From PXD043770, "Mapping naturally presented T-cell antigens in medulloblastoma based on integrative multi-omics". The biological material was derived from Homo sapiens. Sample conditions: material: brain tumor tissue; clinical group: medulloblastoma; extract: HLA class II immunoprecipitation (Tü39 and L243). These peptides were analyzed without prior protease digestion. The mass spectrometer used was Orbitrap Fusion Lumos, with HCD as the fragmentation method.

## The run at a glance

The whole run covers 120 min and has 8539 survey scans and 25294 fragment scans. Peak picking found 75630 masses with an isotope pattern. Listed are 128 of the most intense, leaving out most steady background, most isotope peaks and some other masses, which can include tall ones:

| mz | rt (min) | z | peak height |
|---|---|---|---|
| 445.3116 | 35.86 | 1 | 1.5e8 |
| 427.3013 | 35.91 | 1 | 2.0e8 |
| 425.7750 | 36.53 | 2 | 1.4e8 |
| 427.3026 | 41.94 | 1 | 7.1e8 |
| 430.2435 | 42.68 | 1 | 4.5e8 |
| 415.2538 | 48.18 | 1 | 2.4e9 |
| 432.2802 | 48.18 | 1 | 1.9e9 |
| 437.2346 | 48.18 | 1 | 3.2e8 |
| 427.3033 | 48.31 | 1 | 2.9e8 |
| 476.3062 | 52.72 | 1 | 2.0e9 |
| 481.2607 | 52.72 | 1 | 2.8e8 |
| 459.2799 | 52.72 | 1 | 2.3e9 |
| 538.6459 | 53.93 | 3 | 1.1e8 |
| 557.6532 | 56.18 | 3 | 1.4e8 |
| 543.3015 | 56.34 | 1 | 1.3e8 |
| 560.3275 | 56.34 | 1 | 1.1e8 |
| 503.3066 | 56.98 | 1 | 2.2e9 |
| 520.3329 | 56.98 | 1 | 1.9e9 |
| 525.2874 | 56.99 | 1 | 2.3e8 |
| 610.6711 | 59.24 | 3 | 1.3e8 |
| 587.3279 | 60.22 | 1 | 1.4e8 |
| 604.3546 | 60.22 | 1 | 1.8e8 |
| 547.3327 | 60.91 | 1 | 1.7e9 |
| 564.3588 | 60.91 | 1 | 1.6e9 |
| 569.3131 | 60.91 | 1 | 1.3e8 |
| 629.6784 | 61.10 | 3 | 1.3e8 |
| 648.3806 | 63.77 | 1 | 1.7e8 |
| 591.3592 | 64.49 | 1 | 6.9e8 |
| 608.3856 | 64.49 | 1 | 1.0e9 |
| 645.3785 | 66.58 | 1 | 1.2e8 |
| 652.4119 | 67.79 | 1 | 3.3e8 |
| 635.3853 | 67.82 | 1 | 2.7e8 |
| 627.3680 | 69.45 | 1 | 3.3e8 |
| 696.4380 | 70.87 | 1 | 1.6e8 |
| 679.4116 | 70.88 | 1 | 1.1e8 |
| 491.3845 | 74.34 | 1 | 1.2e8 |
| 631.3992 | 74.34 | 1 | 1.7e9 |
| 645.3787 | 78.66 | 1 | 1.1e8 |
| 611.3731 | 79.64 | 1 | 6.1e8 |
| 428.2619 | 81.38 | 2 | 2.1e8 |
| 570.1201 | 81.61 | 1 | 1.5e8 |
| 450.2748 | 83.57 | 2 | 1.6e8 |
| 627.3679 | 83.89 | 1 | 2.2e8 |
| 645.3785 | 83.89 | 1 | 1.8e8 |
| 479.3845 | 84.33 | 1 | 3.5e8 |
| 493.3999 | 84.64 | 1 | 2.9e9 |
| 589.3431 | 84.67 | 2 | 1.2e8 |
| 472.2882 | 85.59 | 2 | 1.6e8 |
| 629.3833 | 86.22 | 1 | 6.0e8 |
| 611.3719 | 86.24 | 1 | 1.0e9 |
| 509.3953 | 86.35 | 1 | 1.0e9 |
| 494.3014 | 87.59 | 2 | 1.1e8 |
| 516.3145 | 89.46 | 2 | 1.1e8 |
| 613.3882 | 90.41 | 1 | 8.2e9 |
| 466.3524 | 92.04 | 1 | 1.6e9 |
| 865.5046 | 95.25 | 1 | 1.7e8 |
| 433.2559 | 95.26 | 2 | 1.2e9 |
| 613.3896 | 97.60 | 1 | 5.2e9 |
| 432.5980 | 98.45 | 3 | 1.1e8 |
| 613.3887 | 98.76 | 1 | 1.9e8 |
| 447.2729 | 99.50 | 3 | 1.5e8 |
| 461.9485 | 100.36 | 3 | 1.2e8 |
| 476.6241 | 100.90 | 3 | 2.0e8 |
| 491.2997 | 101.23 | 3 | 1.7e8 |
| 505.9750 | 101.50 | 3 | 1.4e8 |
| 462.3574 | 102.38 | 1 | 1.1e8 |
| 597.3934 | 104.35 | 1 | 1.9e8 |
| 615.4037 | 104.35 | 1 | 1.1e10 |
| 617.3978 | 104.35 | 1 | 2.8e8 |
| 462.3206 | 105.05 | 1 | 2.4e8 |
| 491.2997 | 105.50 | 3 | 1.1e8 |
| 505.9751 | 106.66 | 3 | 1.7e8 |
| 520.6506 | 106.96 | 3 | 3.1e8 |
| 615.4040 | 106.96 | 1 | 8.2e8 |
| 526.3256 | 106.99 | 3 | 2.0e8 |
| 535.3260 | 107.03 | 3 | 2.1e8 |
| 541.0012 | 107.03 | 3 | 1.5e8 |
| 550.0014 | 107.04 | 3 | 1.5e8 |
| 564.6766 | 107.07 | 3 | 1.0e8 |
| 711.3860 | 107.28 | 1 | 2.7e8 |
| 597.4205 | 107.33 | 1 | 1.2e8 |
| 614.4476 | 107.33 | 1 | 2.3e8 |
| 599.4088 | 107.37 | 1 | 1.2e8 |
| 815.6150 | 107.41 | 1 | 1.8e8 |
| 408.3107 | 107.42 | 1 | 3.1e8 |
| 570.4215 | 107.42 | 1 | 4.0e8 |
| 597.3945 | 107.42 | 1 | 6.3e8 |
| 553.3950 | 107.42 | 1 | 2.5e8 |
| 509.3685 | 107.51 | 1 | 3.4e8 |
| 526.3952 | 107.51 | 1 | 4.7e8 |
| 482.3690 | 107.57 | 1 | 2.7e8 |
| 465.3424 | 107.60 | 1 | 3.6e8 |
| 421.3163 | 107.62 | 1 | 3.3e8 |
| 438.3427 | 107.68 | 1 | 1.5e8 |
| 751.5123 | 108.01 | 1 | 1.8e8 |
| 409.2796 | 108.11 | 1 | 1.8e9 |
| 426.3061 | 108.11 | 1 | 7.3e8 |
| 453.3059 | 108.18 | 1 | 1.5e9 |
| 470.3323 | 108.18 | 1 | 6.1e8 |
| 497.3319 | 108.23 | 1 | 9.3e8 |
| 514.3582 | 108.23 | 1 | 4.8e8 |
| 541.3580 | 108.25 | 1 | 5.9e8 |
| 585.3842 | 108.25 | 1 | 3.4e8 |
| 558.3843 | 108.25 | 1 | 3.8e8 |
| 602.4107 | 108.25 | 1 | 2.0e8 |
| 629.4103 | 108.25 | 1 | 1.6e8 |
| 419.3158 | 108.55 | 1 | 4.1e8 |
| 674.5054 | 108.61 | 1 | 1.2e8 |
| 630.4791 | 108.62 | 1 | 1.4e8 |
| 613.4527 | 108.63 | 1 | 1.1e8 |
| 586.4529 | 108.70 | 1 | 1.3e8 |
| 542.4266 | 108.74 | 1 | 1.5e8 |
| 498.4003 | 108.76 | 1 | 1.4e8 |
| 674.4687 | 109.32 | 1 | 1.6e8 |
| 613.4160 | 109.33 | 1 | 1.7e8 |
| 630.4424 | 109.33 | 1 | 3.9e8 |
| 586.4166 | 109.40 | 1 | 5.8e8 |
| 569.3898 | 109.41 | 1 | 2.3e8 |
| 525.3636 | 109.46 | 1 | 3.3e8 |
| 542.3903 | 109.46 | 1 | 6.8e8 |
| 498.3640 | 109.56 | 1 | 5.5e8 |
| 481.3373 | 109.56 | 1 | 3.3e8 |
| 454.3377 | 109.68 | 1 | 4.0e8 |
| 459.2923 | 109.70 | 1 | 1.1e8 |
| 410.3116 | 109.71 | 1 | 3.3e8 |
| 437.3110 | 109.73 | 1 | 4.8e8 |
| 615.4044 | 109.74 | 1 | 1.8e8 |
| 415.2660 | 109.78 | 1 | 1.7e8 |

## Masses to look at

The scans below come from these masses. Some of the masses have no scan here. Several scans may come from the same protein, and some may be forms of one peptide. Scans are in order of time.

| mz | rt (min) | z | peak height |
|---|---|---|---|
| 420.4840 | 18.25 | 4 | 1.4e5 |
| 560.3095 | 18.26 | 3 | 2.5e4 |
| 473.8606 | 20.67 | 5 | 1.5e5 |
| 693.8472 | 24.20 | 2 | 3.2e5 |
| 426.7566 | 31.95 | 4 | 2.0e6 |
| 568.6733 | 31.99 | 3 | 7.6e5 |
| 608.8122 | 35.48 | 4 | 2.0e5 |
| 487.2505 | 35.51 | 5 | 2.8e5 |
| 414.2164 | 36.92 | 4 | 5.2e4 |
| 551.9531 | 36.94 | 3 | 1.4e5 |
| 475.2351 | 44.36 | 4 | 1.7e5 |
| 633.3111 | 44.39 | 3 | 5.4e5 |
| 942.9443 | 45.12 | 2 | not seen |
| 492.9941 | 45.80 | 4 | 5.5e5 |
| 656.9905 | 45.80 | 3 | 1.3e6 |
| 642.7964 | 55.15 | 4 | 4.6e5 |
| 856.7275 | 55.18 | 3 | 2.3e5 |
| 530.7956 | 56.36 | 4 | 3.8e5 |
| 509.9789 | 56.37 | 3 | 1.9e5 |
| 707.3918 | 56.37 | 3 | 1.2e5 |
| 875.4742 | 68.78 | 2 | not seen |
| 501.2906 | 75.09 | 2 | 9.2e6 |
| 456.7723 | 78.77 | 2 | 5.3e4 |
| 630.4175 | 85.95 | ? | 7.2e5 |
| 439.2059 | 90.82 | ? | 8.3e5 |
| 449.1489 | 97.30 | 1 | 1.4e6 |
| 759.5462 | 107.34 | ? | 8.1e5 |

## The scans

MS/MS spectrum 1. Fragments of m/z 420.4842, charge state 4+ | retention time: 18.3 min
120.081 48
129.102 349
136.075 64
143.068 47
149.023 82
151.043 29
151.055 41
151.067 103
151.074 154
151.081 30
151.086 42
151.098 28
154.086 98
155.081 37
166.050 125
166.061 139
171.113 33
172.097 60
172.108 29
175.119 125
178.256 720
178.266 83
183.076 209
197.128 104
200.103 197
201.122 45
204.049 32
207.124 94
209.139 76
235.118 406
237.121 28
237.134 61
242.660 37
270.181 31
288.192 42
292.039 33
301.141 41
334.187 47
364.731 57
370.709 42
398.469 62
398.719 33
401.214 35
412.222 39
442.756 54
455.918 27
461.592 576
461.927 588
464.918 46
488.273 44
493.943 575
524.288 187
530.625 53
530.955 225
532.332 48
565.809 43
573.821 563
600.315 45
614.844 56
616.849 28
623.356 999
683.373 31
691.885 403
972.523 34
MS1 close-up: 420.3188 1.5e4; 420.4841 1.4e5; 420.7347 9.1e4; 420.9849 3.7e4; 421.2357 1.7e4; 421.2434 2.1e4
Top candidate: AQPHVVYKRQAPER, probability 0.99
Source protein: A disintegrin and metalloproteinase with thrombospondin motifs 7 (ADAMTS7, Q9UKP4)
Ions assigned:
| m/z | ion |
|---|---|
| 136.075 | immonium Y |
| 172.108 | a2 |
| 175.119 | y1 |
| 183.076 | b2-NH3 |
| 200.103 | b2 |
| 207.124 | internal-PH-CO |
| 209.139 | internal-HV-CO |
| 235.118 | internal-PH |
| 237.134 | internal-HV |
| 334.187 | internal-PHV |
| 370.709 | y12⁴⁺ |
| 401.214 | y3 |
| 442.756 | y7²⁺ |
| 461.592 | y11³⁺ |
| 461.927 | y11³⁺+i |
| 493.943 | y12³⁺ |
| 524.288 | y8²⁺ |
| 573.821 | y9²⁺ |
| 614.844 | y10-NH3²⁺ |
| 623.356 | y10²⁺ |
| 683.373 | y11-NH3²⁺ |
| 691.885 | y11²⁺ |

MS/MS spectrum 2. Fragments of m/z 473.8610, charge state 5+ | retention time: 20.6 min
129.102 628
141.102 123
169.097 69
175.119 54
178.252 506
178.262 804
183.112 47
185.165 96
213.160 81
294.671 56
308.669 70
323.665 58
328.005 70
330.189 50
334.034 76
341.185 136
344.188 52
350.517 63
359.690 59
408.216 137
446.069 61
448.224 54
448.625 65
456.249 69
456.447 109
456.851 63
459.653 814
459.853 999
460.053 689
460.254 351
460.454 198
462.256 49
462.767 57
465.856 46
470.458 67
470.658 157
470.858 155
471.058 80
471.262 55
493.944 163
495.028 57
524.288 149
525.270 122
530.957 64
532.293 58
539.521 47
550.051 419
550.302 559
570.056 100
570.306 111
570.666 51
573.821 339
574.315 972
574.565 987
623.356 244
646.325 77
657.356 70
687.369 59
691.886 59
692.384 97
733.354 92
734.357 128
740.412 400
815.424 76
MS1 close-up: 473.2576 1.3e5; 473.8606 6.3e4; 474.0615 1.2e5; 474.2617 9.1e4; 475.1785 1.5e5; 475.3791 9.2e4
Against scan 1, this peptide measures about 686.36 Da heavier. Recurring here: scan 1's y1, y8²⁺, y9²⁺, y10²⁺, y11²⁺ and y12³⁺.
Top candidate: APARPGHAQPHVVYKRQAPER, probability 0.98
Source protein: A disintegrin and metalloproteinase with thrombospondin motifs 7 (ADAMTS7, Q9UKP4)
Ions assigned:
| m/z | ion |
|---|---|
| 141.102 | a2 |
| 169.097 | b2 |
| 175.119 | y1 |
| 344.188 | b7²⁺ |
| 459.653 | y20⁵⁺ |
| 459.853 | y20⁵⁺+i |
| 460.053 | y20⁵⁺+2i |
| 460.254 | y20⁵⁺+3i |
| 470.458 | precursor-NH3⁵⁺ |
| 470.658 | precursor-NH3⁵⁺+i |
| 470.858 | precursor-NH3⁵⁺+2i |
| 471.058 | precursor-NH3⁵⁺+3i |
| 493.944 | y12³⁺ |
| 524.288 | y8²⁺ |
| 532.293 | b6-H2O |
| 573.821 | y9²⁺ |
| 623.356 | y10²⁺ |
| 657.356 | y17³⁺ |
| 687.369 | b7 |
| 691.886 | y11²⁺ |
| 692.384 | y11²⁺+i |
| 740.412 | y12²⁺ |

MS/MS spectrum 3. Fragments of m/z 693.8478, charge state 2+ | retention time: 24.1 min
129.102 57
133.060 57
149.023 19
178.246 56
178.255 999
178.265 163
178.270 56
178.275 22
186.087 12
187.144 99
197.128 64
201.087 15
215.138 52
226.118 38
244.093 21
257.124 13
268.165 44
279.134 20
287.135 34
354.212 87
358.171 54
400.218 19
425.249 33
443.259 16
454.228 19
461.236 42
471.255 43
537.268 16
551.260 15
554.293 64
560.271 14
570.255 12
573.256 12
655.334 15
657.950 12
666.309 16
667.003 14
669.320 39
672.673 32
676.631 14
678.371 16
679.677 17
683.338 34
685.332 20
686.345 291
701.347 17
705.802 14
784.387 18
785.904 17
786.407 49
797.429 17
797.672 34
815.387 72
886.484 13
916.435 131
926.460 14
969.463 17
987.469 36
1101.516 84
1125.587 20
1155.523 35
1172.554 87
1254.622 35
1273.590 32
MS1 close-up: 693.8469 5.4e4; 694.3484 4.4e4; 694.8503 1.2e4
Top candidate: ITANATEPQKAEN, probability 0.99
Source protein: FXYD domain-containing ion transport regulator 6 (FXYD6, Q9H0Q3)
Ions assigned:
| m/z | ion |
|---|---|
| 133.060 | y1 |
| 186.087 | internal-AN |
| 187.144 | a2 |
| 197.128 | b2-H2O |
| 201.087 | internal-AE |
| 215.138 | b2 |
| 226.118 | internal-PQ |
| 244.093 | y2-H2O |
| 257.124 | internal-ANA |
| 268.165 | b3-H2O |
| 287.135 | internal-TAN |
| 354.212 | internal-PQK |
| 358.171 | internal-TANA |
| 400.218 | b4 |
| 425.249 | internal-PQKA |
| 443.259 | a5 |
| 454.228 | b5-NH3 |
| 461.236 | y4 |
| 471.255 | b5 |
| 551.260 | y10²⁺ |
| 554.293 | b6-H2O |
| 669.320 | y6-NH3 |
| 683.338 | b7-H2O |
| 685.332 | precursor-NH3²⁺ |
| 686.345 | y6 |
| 701.347 | b7 |
| 815.387 | y7 |
| 916.435 | y8 |
| 926.460 | b9 |
| 969.463 | y9-H2O |
| 987.469 | y9 |
| 1101.516 | y10 |
| 1125.587 | b11 |
| 1155.523 | y11-NH3 |
| 1172.554 | y11 |
| 1254.622 | b12 |
| 1273.590 | y12 |

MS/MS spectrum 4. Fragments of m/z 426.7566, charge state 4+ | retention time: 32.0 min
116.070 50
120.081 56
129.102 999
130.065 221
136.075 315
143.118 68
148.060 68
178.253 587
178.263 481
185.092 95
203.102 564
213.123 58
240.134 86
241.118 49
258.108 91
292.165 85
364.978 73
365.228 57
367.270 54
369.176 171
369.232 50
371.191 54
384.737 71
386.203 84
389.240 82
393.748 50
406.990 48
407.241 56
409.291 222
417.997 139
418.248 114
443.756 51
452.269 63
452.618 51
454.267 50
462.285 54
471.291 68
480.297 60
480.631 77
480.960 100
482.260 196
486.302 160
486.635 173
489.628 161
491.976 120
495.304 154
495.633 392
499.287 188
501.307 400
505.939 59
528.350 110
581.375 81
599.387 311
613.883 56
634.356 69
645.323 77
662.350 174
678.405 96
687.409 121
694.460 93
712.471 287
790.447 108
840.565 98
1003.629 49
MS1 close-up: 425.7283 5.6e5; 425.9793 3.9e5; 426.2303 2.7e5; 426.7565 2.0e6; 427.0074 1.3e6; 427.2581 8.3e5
Top candidate: KEQIYKLAKKGLTPS, probability 0.90
Source protein: Small ribosomal subunit protein uS15 (RPS13, P62277)
Ions assigned:
| m/z | ion |
|---|---|
| 136.075 | immonium Y |
| 185.092 | y2-H2O |
| 203.102 | y2 |
| 240.134 | b2-H2O |
| 241.118 | b2-NH3 |
| 369.176 | b3-NH3 |
| 371.191 | internal-EQI |
| 386.203 | b3 |
| 443.756 | b7-NH3²⁺ |
| 452.269 | b7²⁺ |
| 471.291 | a4 |
| 482.260 | b4-NH3 |
| 499.287 | b4 |
| 501.307 | b13³⁺ |
| 634.356 | a5 |
| 645.323 | b5-NH3 |
| 662.350 | b5 |
| 790.447 | b6 |

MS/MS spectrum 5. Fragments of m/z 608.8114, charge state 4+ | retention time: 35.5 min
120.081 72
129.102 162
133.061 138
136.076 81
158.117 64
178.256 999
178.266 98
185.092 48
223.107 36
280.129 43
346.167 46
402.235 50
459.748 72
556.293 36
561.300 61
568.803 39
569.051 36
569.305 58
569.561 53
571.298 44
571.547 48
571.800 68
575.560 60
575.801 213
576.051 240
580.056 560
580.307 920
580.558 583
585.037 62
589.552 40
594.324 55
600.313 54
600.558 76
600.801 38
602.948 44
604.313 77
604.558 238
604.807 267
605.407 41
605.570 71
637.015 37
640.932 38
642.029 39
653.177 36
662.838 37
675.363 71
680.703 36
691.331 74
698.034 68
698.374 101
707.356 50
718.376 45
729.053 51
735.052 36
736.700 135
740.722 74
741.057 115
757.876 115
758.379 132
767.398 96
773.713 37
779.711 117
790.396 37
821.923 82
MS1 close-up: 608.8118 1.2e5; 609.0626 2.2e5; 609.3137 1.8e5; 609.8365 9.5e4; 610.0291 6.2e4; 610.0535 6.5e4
Top candidate: DPQGRHVKTYEVSLREKEFN, probability 0.99
Source protein: DNA damage-binding protein 1 (DDB1, Q16531)
Ions assigned:
| m/z | ion |
|---|---|
| 120.081 | immonium F |
| 133.061 | y1 |
| 136.076 | immonium Y |
| 185.092 | a2 |
| 280.129 | y2 |
| 346.167 | b6²⁺ |
| 459.748 | b8²⁺ |
| 561.300 | y9²⁺ |
| 580.056 | y19⁴⁺ |
| 580.307 | y19⁴⁺+i |
| 580.558 | y19⁴⁺+2i |
| 604.313 | precursor-H2O⁴⁺ |
| 604.558 | precursor-NH3⁴⁺ |
| 604.807 | precursor-NH3⁴⁺+i |
| 675.363 | b17³⁺ |
| 691.331 | b6 |
| 698.034 | y17³⁺ |
| 698.374 | y17³⁺+i |
| 707.356 | y11²⁺ |
| 718.376 | b18³⁺ |
| 740.722 | y18³⁺ |
| 741.057 | y18³⁺+i |
| 757.876 | y12²⁺ |
| 758.379 | y12²⁺+i |
| 767.398 | b19³⁺ |
| 790.396 | b7 |
| 821.923 | y13²⁺ |

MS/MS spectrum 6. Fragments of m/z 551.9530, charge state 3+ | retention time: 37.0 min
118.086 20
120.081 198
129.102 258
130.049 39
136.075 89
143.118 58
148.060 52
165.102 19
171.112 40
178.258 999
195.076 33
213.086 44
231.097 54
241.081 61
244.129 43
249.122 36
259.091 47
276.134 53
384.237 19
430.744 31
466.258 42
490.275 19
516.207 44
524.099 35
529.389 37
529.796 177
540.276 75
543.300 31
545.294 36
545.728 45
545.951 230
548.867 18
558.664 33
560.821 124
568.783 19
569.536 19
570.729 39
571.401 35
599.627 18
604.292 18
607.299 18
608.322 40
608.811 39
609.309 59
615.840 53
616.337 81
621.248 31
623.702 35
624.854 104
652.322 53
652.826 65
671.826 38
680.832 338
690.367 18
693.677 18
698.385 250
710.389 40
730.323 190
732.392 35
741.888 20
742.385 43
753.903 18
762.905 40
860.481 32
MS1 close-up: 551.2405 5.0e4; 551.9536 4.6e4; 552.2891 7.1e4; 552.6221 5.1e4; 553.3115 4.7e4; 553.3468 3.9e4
Top candidate: EEFQFIKKAKEQE, probability 0.99
Source protein: Microfibrillar-associated protein 1 (MFAP1, P55081)
Ions assigned:
| m/z | ion |
|---|---|
| 120.081 | immonium F |
| 130.049 | y1-H2O |
| 148.060 | y1 |
| 231.097 | a2 |
| 241.081 | b2-H2O |
| 259.091 | b2 |
| 430.744 | y7²⁺ |
| 516.207 | b4-H2O |
| 545.951 | precursor-H2O³⁺ |
| 560.821 | y9²⁺ |
| 604.292 | y5 |
| 615.840 | y10-H2O²⁺ |
| 624.854 | y10²⁺ |
| 698.385 | y11²⁺ |
| 732.392 | y6 |
| 753.903 | b12²⁺ |
| 762.905 | y12²⁺ |
| 860.481 | y7 |

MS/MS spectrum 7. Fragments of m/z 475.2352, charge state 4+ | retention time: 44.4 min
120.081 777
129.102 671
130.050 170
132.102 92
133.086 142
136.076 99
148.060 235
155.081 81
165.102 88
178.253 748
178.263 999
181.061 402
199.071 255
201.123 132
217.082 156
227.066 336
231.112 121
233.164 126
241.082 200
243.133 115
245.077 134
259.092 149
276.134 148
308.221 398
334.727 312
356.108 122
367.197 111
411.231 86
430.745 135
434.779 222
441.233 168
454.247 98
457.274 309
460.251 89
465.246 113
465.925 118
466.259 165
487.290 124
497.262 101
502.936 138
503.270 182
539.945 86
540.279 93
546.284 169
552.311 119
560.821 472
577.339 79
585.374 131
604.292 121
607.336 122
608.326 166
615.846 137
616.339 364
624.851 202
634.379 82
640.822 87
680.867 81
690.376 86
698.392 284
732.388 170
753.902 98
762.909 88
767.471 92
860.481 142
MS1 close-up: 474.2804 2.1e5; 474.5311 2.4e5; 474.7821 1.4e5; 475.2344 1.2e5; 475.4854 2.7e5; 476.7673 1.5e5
Against scan 6, this peptide measures about 244.07 Da heavier. Shared peaks include that scan's y1, y5, y6, y7, y7²⁺, y9²⁺, y10²⁺ and y12²⁺.
Top candidate: EDEEFQFIKKAKEQE, probability 0.99
Source protein: Microfibrillar-associated protein 1 (MFAP1, P55081)
Ions assigned:
| m/z | ion |
|---|---|
| 120.081 | immonium F |
| 130.050 | y1-H2O |
| 148.060 | y1 |
| 217.082 | a2 |
| 227.066 | b2-H2O |
| 245.077 | b2 |
| 259.092 | y2-NH3 |
| 356.108 | b3-H2O |
| 430.745 | y7²⁺ |
| 457.274 | internal-KAKE |
| 465.925 | y11³⁺ |
| 466.259 | y11³⁺+i |
| 487.290 | y8²⁺ |
| 552.311 | y9-NH3²⁺ |
| 560.821 | y9²⁺ |
| 604.292 | y5 |
| 615.846 | y10-H2O²⁺ |
| 616.339 | y10-NH3²⁺ |
| 624.851 | y10²⁺ |
| 732.388 | y6 |
| 753.902 | y12-H2O²⁺ |
| 762.909 | y12²⁺ |
| 860.481 | y7 |

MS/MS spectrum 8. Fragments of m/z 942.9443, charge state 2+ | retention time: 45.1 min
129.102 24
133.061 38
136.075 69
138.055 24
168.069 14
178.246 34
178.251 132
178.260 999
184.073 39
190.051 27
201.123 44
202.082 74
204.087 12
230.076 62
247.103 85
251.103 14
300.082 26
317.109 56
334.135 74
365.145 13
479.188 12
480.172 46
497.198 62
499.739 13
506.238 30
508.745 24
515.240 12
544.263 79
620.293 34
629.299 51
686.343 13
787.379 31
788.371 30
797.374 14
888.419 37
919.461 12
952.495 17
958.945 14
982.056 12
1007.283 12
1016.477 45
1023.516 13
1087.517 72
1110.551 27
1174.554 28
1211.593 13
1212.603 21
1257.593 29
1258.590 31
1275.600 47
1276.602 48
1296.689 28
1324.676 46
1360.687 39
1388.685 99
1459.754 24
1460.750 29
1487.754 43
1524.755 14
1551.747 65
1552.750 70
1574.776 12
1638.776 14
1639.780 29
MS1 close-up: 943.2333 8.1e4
Top candidate: DLPSRM[Oxidation]ATQASTLYSNN, probability 0.99
Source protein: NAD(P) transhydrogenase, mitochondrial (NNT, Q13423)
Ions assigned:
| m/z | ion |
|---|---|
| 133.061 | y1 |
| 136.075 | immonium Y |
| 201.123 | a2 |
| 230.076 | y2-NH3 |
| 247.103 | y2 |
| 317.109 | y3-NH3 |
| 334.135 | y3 |
| 365.145 | internal-YSN |
| 479.188 | y4-H2O |
| 480.172 | y4-NH3 |
| 497.198 | y4 |
| 499.739 | b9-H2O²⁺ |
| 508.745 | b9²⁺ |
| 544.263 | b10²⁺ |
| 629.299 | b12-H2O²⁺ |
| 787.379 | b7 |
| 888.419 | b8 |
| 1016.477 | b9 |
| 1023.516 | b10-CH4SO |
| 1087.517 | b10 |
| 1110.551 | b11-CH4SO |
| 1174.554 | b11 |
| 1211.593 | b12-CH4SO |
| 1257.593 | b12-H2O |
| 1258.590 | b12-H2O+i |
| 1275.600 | b12 |
| 1276.602 | b12+i |
| 1324.676 | b13-CH4SO |
| 1360.687 | a13 |
| 1388.685 | b13 |
| 1487.754 | b14-CH4SO |
| 1551.747 | b14 |
| 1552.750 | b14+i |
| 1574.776 | b15-CH4SO |
| 1638.776 | b15 |

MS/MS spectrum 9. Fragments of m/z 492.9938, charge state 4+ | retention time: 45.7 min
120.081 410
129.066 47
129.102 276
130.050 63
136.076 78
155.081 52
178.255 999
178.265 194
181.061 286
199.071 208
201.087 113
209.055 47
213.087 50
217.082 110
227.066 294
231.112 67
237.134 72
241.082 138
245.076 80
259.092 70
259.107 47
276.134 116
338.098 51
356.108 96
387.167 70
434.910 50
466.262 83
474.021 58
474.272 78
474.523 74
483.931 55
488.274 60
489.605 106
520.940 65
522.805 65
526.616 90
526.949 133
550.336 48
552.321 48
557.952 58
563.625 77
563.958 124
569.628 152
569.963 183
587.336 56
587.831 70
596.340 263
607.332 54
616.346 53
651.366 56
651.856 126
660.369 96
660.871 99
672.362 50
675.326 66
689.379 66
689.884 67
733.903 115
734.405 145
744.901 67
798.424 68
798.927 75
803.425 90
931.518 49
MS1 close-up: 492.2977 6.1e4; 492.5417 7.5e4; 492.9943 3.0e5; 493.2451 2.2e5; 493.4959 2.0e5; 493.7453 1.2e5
Compared with scan 7, the neutral mass is about 71.03 Da heavier. Recurring here: scan 7's b2. Shifted by that mass, divided by the ion's charge: scan 7's y5 to 675.326 (y6 here), y6 to 803.425 (y7 here), y7 to 931.518 (y8 here), y7²⁺ to 466.262 (y8²⁺ here), y8²⁺ to 522.805 (y9²⁺ here).
Top candidate: EDEEFQFIKKAKEQEA, probability 0.99
Source protein: Microfibrillar-associated protein 1 (MFAP1, P55081)
Ions assigned:
| m/z | ion |
|---|---|
| 120.081 | immonium F |
| 201.087 | y2-H2O |
| 217.082 | a2 |
| 227.066 | b2-H2O |
| 245.076 | b2 |
| 356.108 | b3-H2O |
| 466.262 | y8²⁺ |
| 489.605 | y12³⁺ |
| 522.805 | y9²⁺ |
| 587.336 | y10-H2O²⁺ |
| 587.831 | y10-NH3²⁺ |
| 596.340 | y10²⁺ |
| 651.366 | y11-H2O²⁺ |
| 651.856 | y11-NH3²⁺ |
| 660.369 | y11²⁺ |
| 660.871 | y11²⁺+i |
| 675.326 | y6 |
| 733.903 | y12²⁺ |
| 734.405 | y12²⁺+i |
| 798.424 | y13²⁺ |
| 798.927 | y13²⁺+i |
| 803.425 | y7 |
| 931.518 | y8 |

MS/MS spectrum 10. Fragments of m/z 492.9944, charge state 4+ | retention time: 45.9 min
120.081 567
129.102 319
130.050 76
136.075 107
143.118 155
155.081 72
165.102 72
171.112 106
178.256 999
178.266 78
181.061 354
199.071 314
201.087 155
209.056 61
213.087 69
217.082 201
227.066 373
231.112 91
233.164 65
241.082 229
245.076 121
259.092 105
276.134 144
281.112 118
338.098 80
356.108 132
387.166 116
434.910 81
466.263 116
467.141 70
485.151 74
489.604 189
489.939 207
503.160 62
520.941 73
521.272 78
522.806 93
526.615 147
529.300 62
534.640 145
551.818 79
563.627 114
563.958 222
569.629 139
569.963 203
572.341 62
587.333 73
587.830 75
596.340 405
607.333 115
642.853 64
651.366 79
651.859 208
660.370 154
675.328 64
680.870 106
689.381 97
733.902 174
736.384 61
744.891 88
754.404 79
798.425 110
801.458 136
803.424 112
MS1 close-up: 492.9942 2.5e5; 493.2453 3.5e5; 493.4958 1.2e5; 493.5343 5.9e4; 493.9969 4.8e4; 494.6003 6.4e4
Same precursor as scan 9 and at about the same time. Shared peaks include scan 9's y7, y8²⁺, y9²⁺, y10²⁺, y11²⁺, y12²⁺, y12³⁺ and y13²⁺.
Top candidate: EDEEFQFIKKAKEQEA, probability 0.99
Source protein: Microfibrillar-associated protein 1 (MFAP1, P55081)
Ions assigned:
| m/z | ion |
|---|---|
| 120.081 | immonium F |
| 201.087 | y2-H2O |
| 217.082 | a2 |
| 227.066 | b2-H2O |
| 245.076 | b2 |
| 356.108 | b3-H2O |
| 466.263 | y8²⁺ |
| 485.151 | b4-H2O |
| 489.604 | y12³⁺ |
| 489.939 | y12³⁺+i |
| 503.160 | b4 |
| 522.806 | y9²⁺ |
| 587.333 | y10-H2O²⁺ |
| 587.830 | y10-NH3²⁺ |
| 596.340 | y10²⁺ |
| 651.366 | y11-H2O²⁺ |
| 651.859 | y11-NH3²⁺ |
| 660.370 | y11²⁺ |
| 675.328 | y6 |
| 733.902 | y12²⁺ |
| 798.425 | y13²⁺ |
| 803.424 | y7 |

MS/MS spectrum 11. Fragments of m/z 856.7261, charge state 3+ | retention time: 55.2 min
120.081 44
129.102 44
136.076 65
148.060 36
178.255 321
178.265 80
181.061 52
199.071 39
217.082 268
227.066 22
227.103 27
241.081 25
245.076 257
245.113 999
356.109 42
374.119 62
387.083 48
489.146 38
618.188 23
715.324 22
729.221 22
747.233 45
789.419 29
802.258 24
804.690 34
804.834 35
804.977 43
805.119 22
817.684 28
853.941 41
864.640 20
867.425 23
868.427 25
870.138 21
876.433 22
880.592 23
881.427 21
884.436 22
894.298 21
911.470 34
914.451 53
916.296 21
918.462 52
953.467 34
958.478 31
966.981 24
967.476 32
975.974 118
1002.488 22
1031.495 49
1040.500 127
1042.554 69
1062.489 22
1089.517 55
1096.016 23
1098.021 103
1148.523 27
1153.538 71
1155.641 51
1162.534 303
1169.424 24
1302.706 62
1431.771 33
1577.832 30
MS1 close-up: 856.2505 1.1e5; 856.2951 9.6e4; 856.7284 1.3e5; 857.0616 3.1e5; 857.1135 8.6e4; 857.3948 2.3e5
Top candidate: DEEDEEFQFIKKAKEQEAEPE, probability 0.99
Source protein: Microfibrillar-associated protein 1 (MFAP1, P55081)
Ions assigned:
| m/z | ion |
|---|---|
| 120.081 | immonium F |
| 148.060 | y1 |
| 217.082 | a2 |
| 227.066 | b2-H2O |
| 227.103 | y2-H2O |
| 245.076 | b2 |
| 245.113 | y2 |
| 356.109 | b3-H2O |
| 374.119 | b3 |
| 489.146 | b4 |
| 618.188 | b5 |
| 729.221 | b6-H2O |
| 747.233 | b6 |
| 894.298 | b7 |
| 911.470 | y15²⁺ |
| 966.981 | y16-H2O²⁺ |
| 967.476 | y16-NH3²⁺ |
| 1062.489 | b17²⁺ |
| 1162.534 | b19²⁺ |
| 1169.424 | b9 |

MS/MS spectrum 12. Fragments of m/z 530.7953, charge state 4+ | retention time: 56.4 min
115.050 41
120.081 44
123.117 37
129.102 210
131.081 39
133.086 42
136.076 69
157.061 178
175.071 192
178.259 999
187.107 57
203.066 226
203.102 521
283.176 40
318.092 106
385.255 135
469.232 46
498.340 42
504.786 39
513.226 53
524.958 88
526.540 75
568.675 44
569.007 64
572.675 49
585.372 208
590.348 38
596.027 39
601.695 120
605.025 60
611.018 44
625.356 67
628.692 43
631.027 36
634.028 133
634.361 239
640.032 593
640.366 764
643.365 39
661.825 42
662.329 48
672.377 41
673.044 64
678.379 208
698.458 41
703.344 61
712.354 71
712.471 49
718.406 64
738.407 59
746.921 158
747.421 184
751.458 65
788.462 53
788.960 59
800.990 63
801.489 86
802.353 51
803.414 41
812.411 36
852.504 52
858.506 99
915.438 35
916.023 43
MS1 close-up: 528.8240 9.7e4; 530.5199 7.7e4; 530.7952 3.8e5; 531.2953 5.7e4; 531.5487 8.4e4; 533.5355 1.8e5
Compared with scan 4, this peptide measures about 416.15 Da heavier. The peaks in common include that scan's y2. Moved by the same mass, divided by the ion's charge: that scan's b3 to 802.353 (b7 here), b4 to 915.438 (b8 here), b13³⁺ to 640.032 (b17³⁺ here).
Top candidate: SDDVKEQIYKLAKKGLTPS, probability 0.99
Source protein: Small ribosomal subunit protein uS15 (RPS13, P62277)
Ions assigned:
| m/z | ion |
|---|---|
| 136.076 | immonium Y |
| 175.071 | a2 |
| 203.066 | b2 |
| 203.102 | y2 |
| 318.092 | b3 |
| 385.255 | internal-AKKG |
| 526.540 | precursor-NH3⁴⁺ |
| 568.675 | y15³⁺ |
| 569.007 | y15³⁺+i |
| 601.695 | y16³⁺ |
| 640.032 | b17³⁺ |
| 640.366 | b17³⁺+i |
| 672.377 | b18³⁺ |
| 678.379 | y18³⁺ |
| 788.462 | y14²⁺ |
| 788.960 | y14²⁺+i |
| 801.489 | y8 |
| 802.353 | b7 |
| 852.504 | y15²⁺ |
| 915.438 | b8 |

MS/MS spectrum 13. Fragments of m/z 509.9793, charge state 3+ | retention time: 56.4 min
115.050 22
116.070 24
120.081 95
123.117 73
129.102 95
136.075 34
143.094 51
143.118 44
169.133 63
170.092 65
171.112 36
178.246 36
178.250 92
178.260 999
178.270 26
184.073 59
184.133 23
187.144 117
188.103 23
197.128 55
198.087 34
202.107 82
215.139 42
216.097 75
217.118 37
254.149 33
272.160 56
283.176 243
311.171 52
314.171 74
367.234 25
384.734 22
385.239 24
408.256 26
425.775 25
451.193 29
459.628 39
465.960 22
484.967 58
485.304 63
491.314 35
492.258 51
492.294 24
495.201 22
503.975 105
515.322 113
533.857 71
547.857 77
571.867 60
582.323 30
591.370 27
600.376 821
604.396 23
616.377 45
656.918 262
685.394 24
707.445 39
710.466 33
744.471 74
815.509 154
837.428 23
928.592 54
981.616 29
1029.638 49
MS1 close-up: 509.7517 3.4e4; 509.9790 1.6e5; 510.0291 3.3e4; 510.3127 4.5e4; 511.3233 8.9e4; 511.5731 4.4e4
Top candidate: GGTIGLTIAKRIQIS, probability 0.99
Source protein: NAD(P) transhydrogenase, mitochondrial (NNT, Q13423)
Ions assigned:
| m/z | ion |
|---|---|
| 115.050 | b2 |
| 188.103 | a3 |
| 198.087 | b3-H2O |
| 216.097 | b3 |
| 254.149 | internal-GTI-H2O |
| 272.160 | internal-GTI |
| 311.171 | b4-H2O |
| 408.256 | y7²⁺ |
| 503.975 | precursor-H2O³⁺ |
| 515.322 | y9²⁺ |
| 571.867 | y10²⁺ |
| 582.323 | b7-H2O |
| 591.370 | b12²⁺ |
| 600.376 | y11²⁺ |
| 616.377 | y5 |
| 656.918 | y12²⁺ |
| 707.445 | y13²⁺ |
| 744.471 | y6 |
| 815.509 | y7 |
| 928.592 | y8 |
| 1029.638 | y9 |

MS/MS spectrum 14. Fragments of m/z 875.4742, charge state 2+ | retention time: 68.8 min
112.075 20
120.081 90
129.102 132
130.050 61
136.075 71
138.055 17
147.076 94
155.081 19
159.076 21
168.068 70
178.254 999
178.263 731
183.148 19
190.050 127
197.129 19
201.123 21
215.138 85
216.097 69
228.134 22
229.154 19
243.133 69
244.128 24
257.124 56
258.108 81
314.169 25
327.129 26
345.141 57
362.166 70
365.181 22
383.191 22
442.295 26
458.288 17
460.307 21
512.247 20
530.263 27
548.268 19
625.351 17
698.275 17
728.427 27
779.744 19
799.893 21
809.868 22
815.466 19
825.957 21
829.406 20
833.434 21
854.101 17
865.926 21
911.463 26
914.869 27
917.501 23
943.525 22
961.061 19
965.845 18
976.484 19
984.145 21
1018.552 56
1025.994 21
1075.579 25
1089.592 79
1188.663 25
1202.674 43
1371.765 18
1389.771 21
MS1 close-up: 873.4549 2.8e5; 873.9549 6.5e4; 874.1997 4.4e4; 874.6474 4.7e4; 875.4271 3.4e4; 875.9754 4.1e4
Top candidate: ELASFLATKNLSLSQQ, probability 0.99
Source protein: Phosphopentomutase (PGM2, Q96G03)
Ions assigned:
| m/z | ion |
|---|---|
| 120.081 | immonium F |
| 130.050 | y1-NH3 |
| 147.076 | y1 |
| 215.138 | a2 |
| 243.133 | b2 |
| 257.124 | y2-H2O |
| 258.108 | y2-NH3 |
| 314.169 | b3 |
| 345.141 | y3-NH3 |
| 362.166 | y3 |
| 383.191 | b4-H2O |
| 530.263 | b5-H2O |
| 548.268 | b5 |
| 833.434 | b8 |
| 917.501 | y8 |
| 943.525 | b9-H2O |
| 1018.552 | y9 |
| 1075.579 | b10 |
| 1089.592 | y10 |
| 1188.663 | b11 |
| 1202.674 | y11 |
| 1371.765 | b13-NH3 |

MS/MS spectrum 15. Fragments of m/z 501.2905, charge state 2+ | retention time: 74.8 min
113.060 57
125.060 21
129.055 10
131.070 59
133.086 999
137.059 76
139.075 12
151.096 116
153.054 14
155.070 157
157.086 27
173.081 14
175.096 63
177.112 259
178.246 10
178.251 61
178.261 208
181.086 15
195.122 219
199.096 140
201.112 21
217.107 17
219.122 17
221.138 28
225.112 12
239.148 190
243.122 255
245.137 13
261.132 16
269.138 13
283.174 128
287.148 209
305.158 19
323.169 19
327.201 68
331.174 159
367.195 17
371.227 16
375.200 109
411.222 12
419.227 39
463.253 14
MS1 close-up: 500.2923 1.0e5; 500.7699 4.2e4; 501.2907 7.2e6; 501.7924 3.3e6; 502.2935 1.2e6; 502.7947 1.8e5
Top candidate: unknown

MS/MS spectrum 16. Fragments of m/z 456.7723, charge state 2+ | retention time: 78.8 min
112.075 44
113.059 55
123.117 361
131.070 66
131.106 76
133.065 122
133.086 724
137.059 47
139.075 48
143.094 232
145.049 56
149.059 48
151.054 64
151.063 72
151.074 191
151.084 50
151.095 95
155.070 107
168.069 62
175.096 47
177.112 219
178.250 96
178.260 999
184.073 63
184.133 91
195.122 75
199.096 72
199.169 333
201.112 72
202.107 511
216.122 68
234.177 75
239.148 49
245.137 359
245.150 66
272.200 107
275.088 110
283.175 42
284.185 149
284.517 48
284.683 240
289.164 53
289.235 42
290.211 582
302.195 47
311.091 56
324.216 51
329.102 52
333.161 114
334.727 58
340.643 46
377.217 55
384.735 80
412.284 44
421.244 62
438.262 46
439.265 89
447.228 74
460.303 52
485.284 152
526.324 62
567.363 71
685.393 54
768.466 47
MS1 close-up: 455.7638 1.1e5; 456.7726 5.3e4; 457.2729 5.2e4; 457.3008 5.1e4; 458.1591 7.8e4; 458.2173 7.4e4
Top candidate: not identified

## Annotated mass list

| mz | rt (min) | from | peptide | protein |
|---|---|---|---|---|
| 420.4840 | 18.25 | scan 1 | AQPHVVYKRQAPER | ADAMTS7 |
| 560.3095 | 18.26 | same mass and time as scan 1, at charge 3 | AQPHVVYKRQAPER | ADAMTS7 |
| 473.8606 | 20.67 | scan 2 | APARPGHAQPHVVYKRQAPER | ADAMTS7 |
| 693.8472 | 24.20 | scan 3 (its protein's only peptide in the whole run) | ITANATEPQKAEN | FXYD6 (rests on one peptide) |
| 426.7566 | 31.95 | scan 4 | KEQIYKLAKKGLTPS | RPS13 |
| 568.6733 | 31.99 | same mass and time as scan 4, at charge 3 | KEQIYKLAKKGLTPS | RPS13 |
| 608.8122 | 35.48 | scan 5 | DPQGRHVKTYEVSLREKEFN | DDB1 |
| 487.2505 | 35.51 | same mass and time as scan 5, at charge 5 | DPQGRHVKTYEVSLREKEFN | DDB1 |
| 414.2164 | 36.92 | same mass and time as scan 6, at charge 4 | EEFQFIKKAKEQE | MFAP1 |
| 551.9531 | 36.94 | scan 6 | EEFQFIKKAKEQE | MFAP1 |
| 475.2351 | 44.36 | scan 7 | EDEEFQFIKKAKEQE | MFAP1 |
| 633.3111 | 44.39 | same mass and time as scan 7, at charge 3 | EDEEFQFIKKAKEQE | MFAP1 |
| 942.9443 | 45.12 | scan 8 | DLPSRM[Oxidation]ATQASTLYSNN | NNT |
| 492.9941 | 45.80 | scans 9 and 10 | EDEEFQFIKKAKEQEA | MFAP1 |
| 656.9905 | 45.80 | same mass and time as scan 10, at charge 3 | EDEEFQFIKKAKEQEA | MFAP1 |
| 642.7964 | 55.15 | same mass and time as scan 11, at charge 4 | DEEDEEFQFIKKAKEQEAEPE | MFAP1 |
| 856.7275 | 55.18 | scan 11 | DEEDEEFQFIKKAKEQEAEPE | MFAP1 |
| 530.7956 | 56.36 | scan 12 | SDDVKEQIYKLAKKGLTPS | RPS13 |
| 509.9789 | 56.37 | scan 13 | GGTIGLTIAKRIQIS | NNT |
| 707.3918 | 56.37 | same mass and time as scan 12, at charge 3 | SDDVKEQIYKLAKKGLTPS | RPS13 |
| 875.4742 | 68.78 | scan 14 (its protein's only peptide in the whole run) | ELASFLATKNLSLSQQ | PGM2 (rests on one peptide) |
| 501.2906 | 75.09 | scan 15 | probably an ethoxylated polymer, in a series 44.026 Da apart in neutral mass | - |
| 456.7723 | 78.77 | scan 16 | no label | - |
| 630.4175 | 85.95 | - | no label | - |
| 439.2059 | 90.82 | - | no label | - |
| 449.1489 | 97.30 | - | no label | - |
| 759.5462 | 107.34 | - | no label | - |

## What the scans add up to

- Scans 1 and 2: 2 peptides of A disintegrin and metalloproteinase with thrombospondin motifs 7 (ADAMTS7, Q9UKP4). These scans cover residues 171-191 of its 1686 residues.
- Scans 4 and 12: 2 peptides of Small ribosomal subunit protein uS15 (RPS13, P62277). These scans cover residues 30-48 of its 151 residues.
- Scans 6, 7, 9, 10 and 11: 4 peptides of Microfibrillar-associated protein 1 (MFAP1, P55081). These scans cover residues 54-74 of its 439 residues.
- Scans 8 and 13: 2 peptides of NAD(P) transhydrogenase, mitochondrial (NNT, Q13423). These scans cover residues 375-391 and 683-697 of its 1086 residues.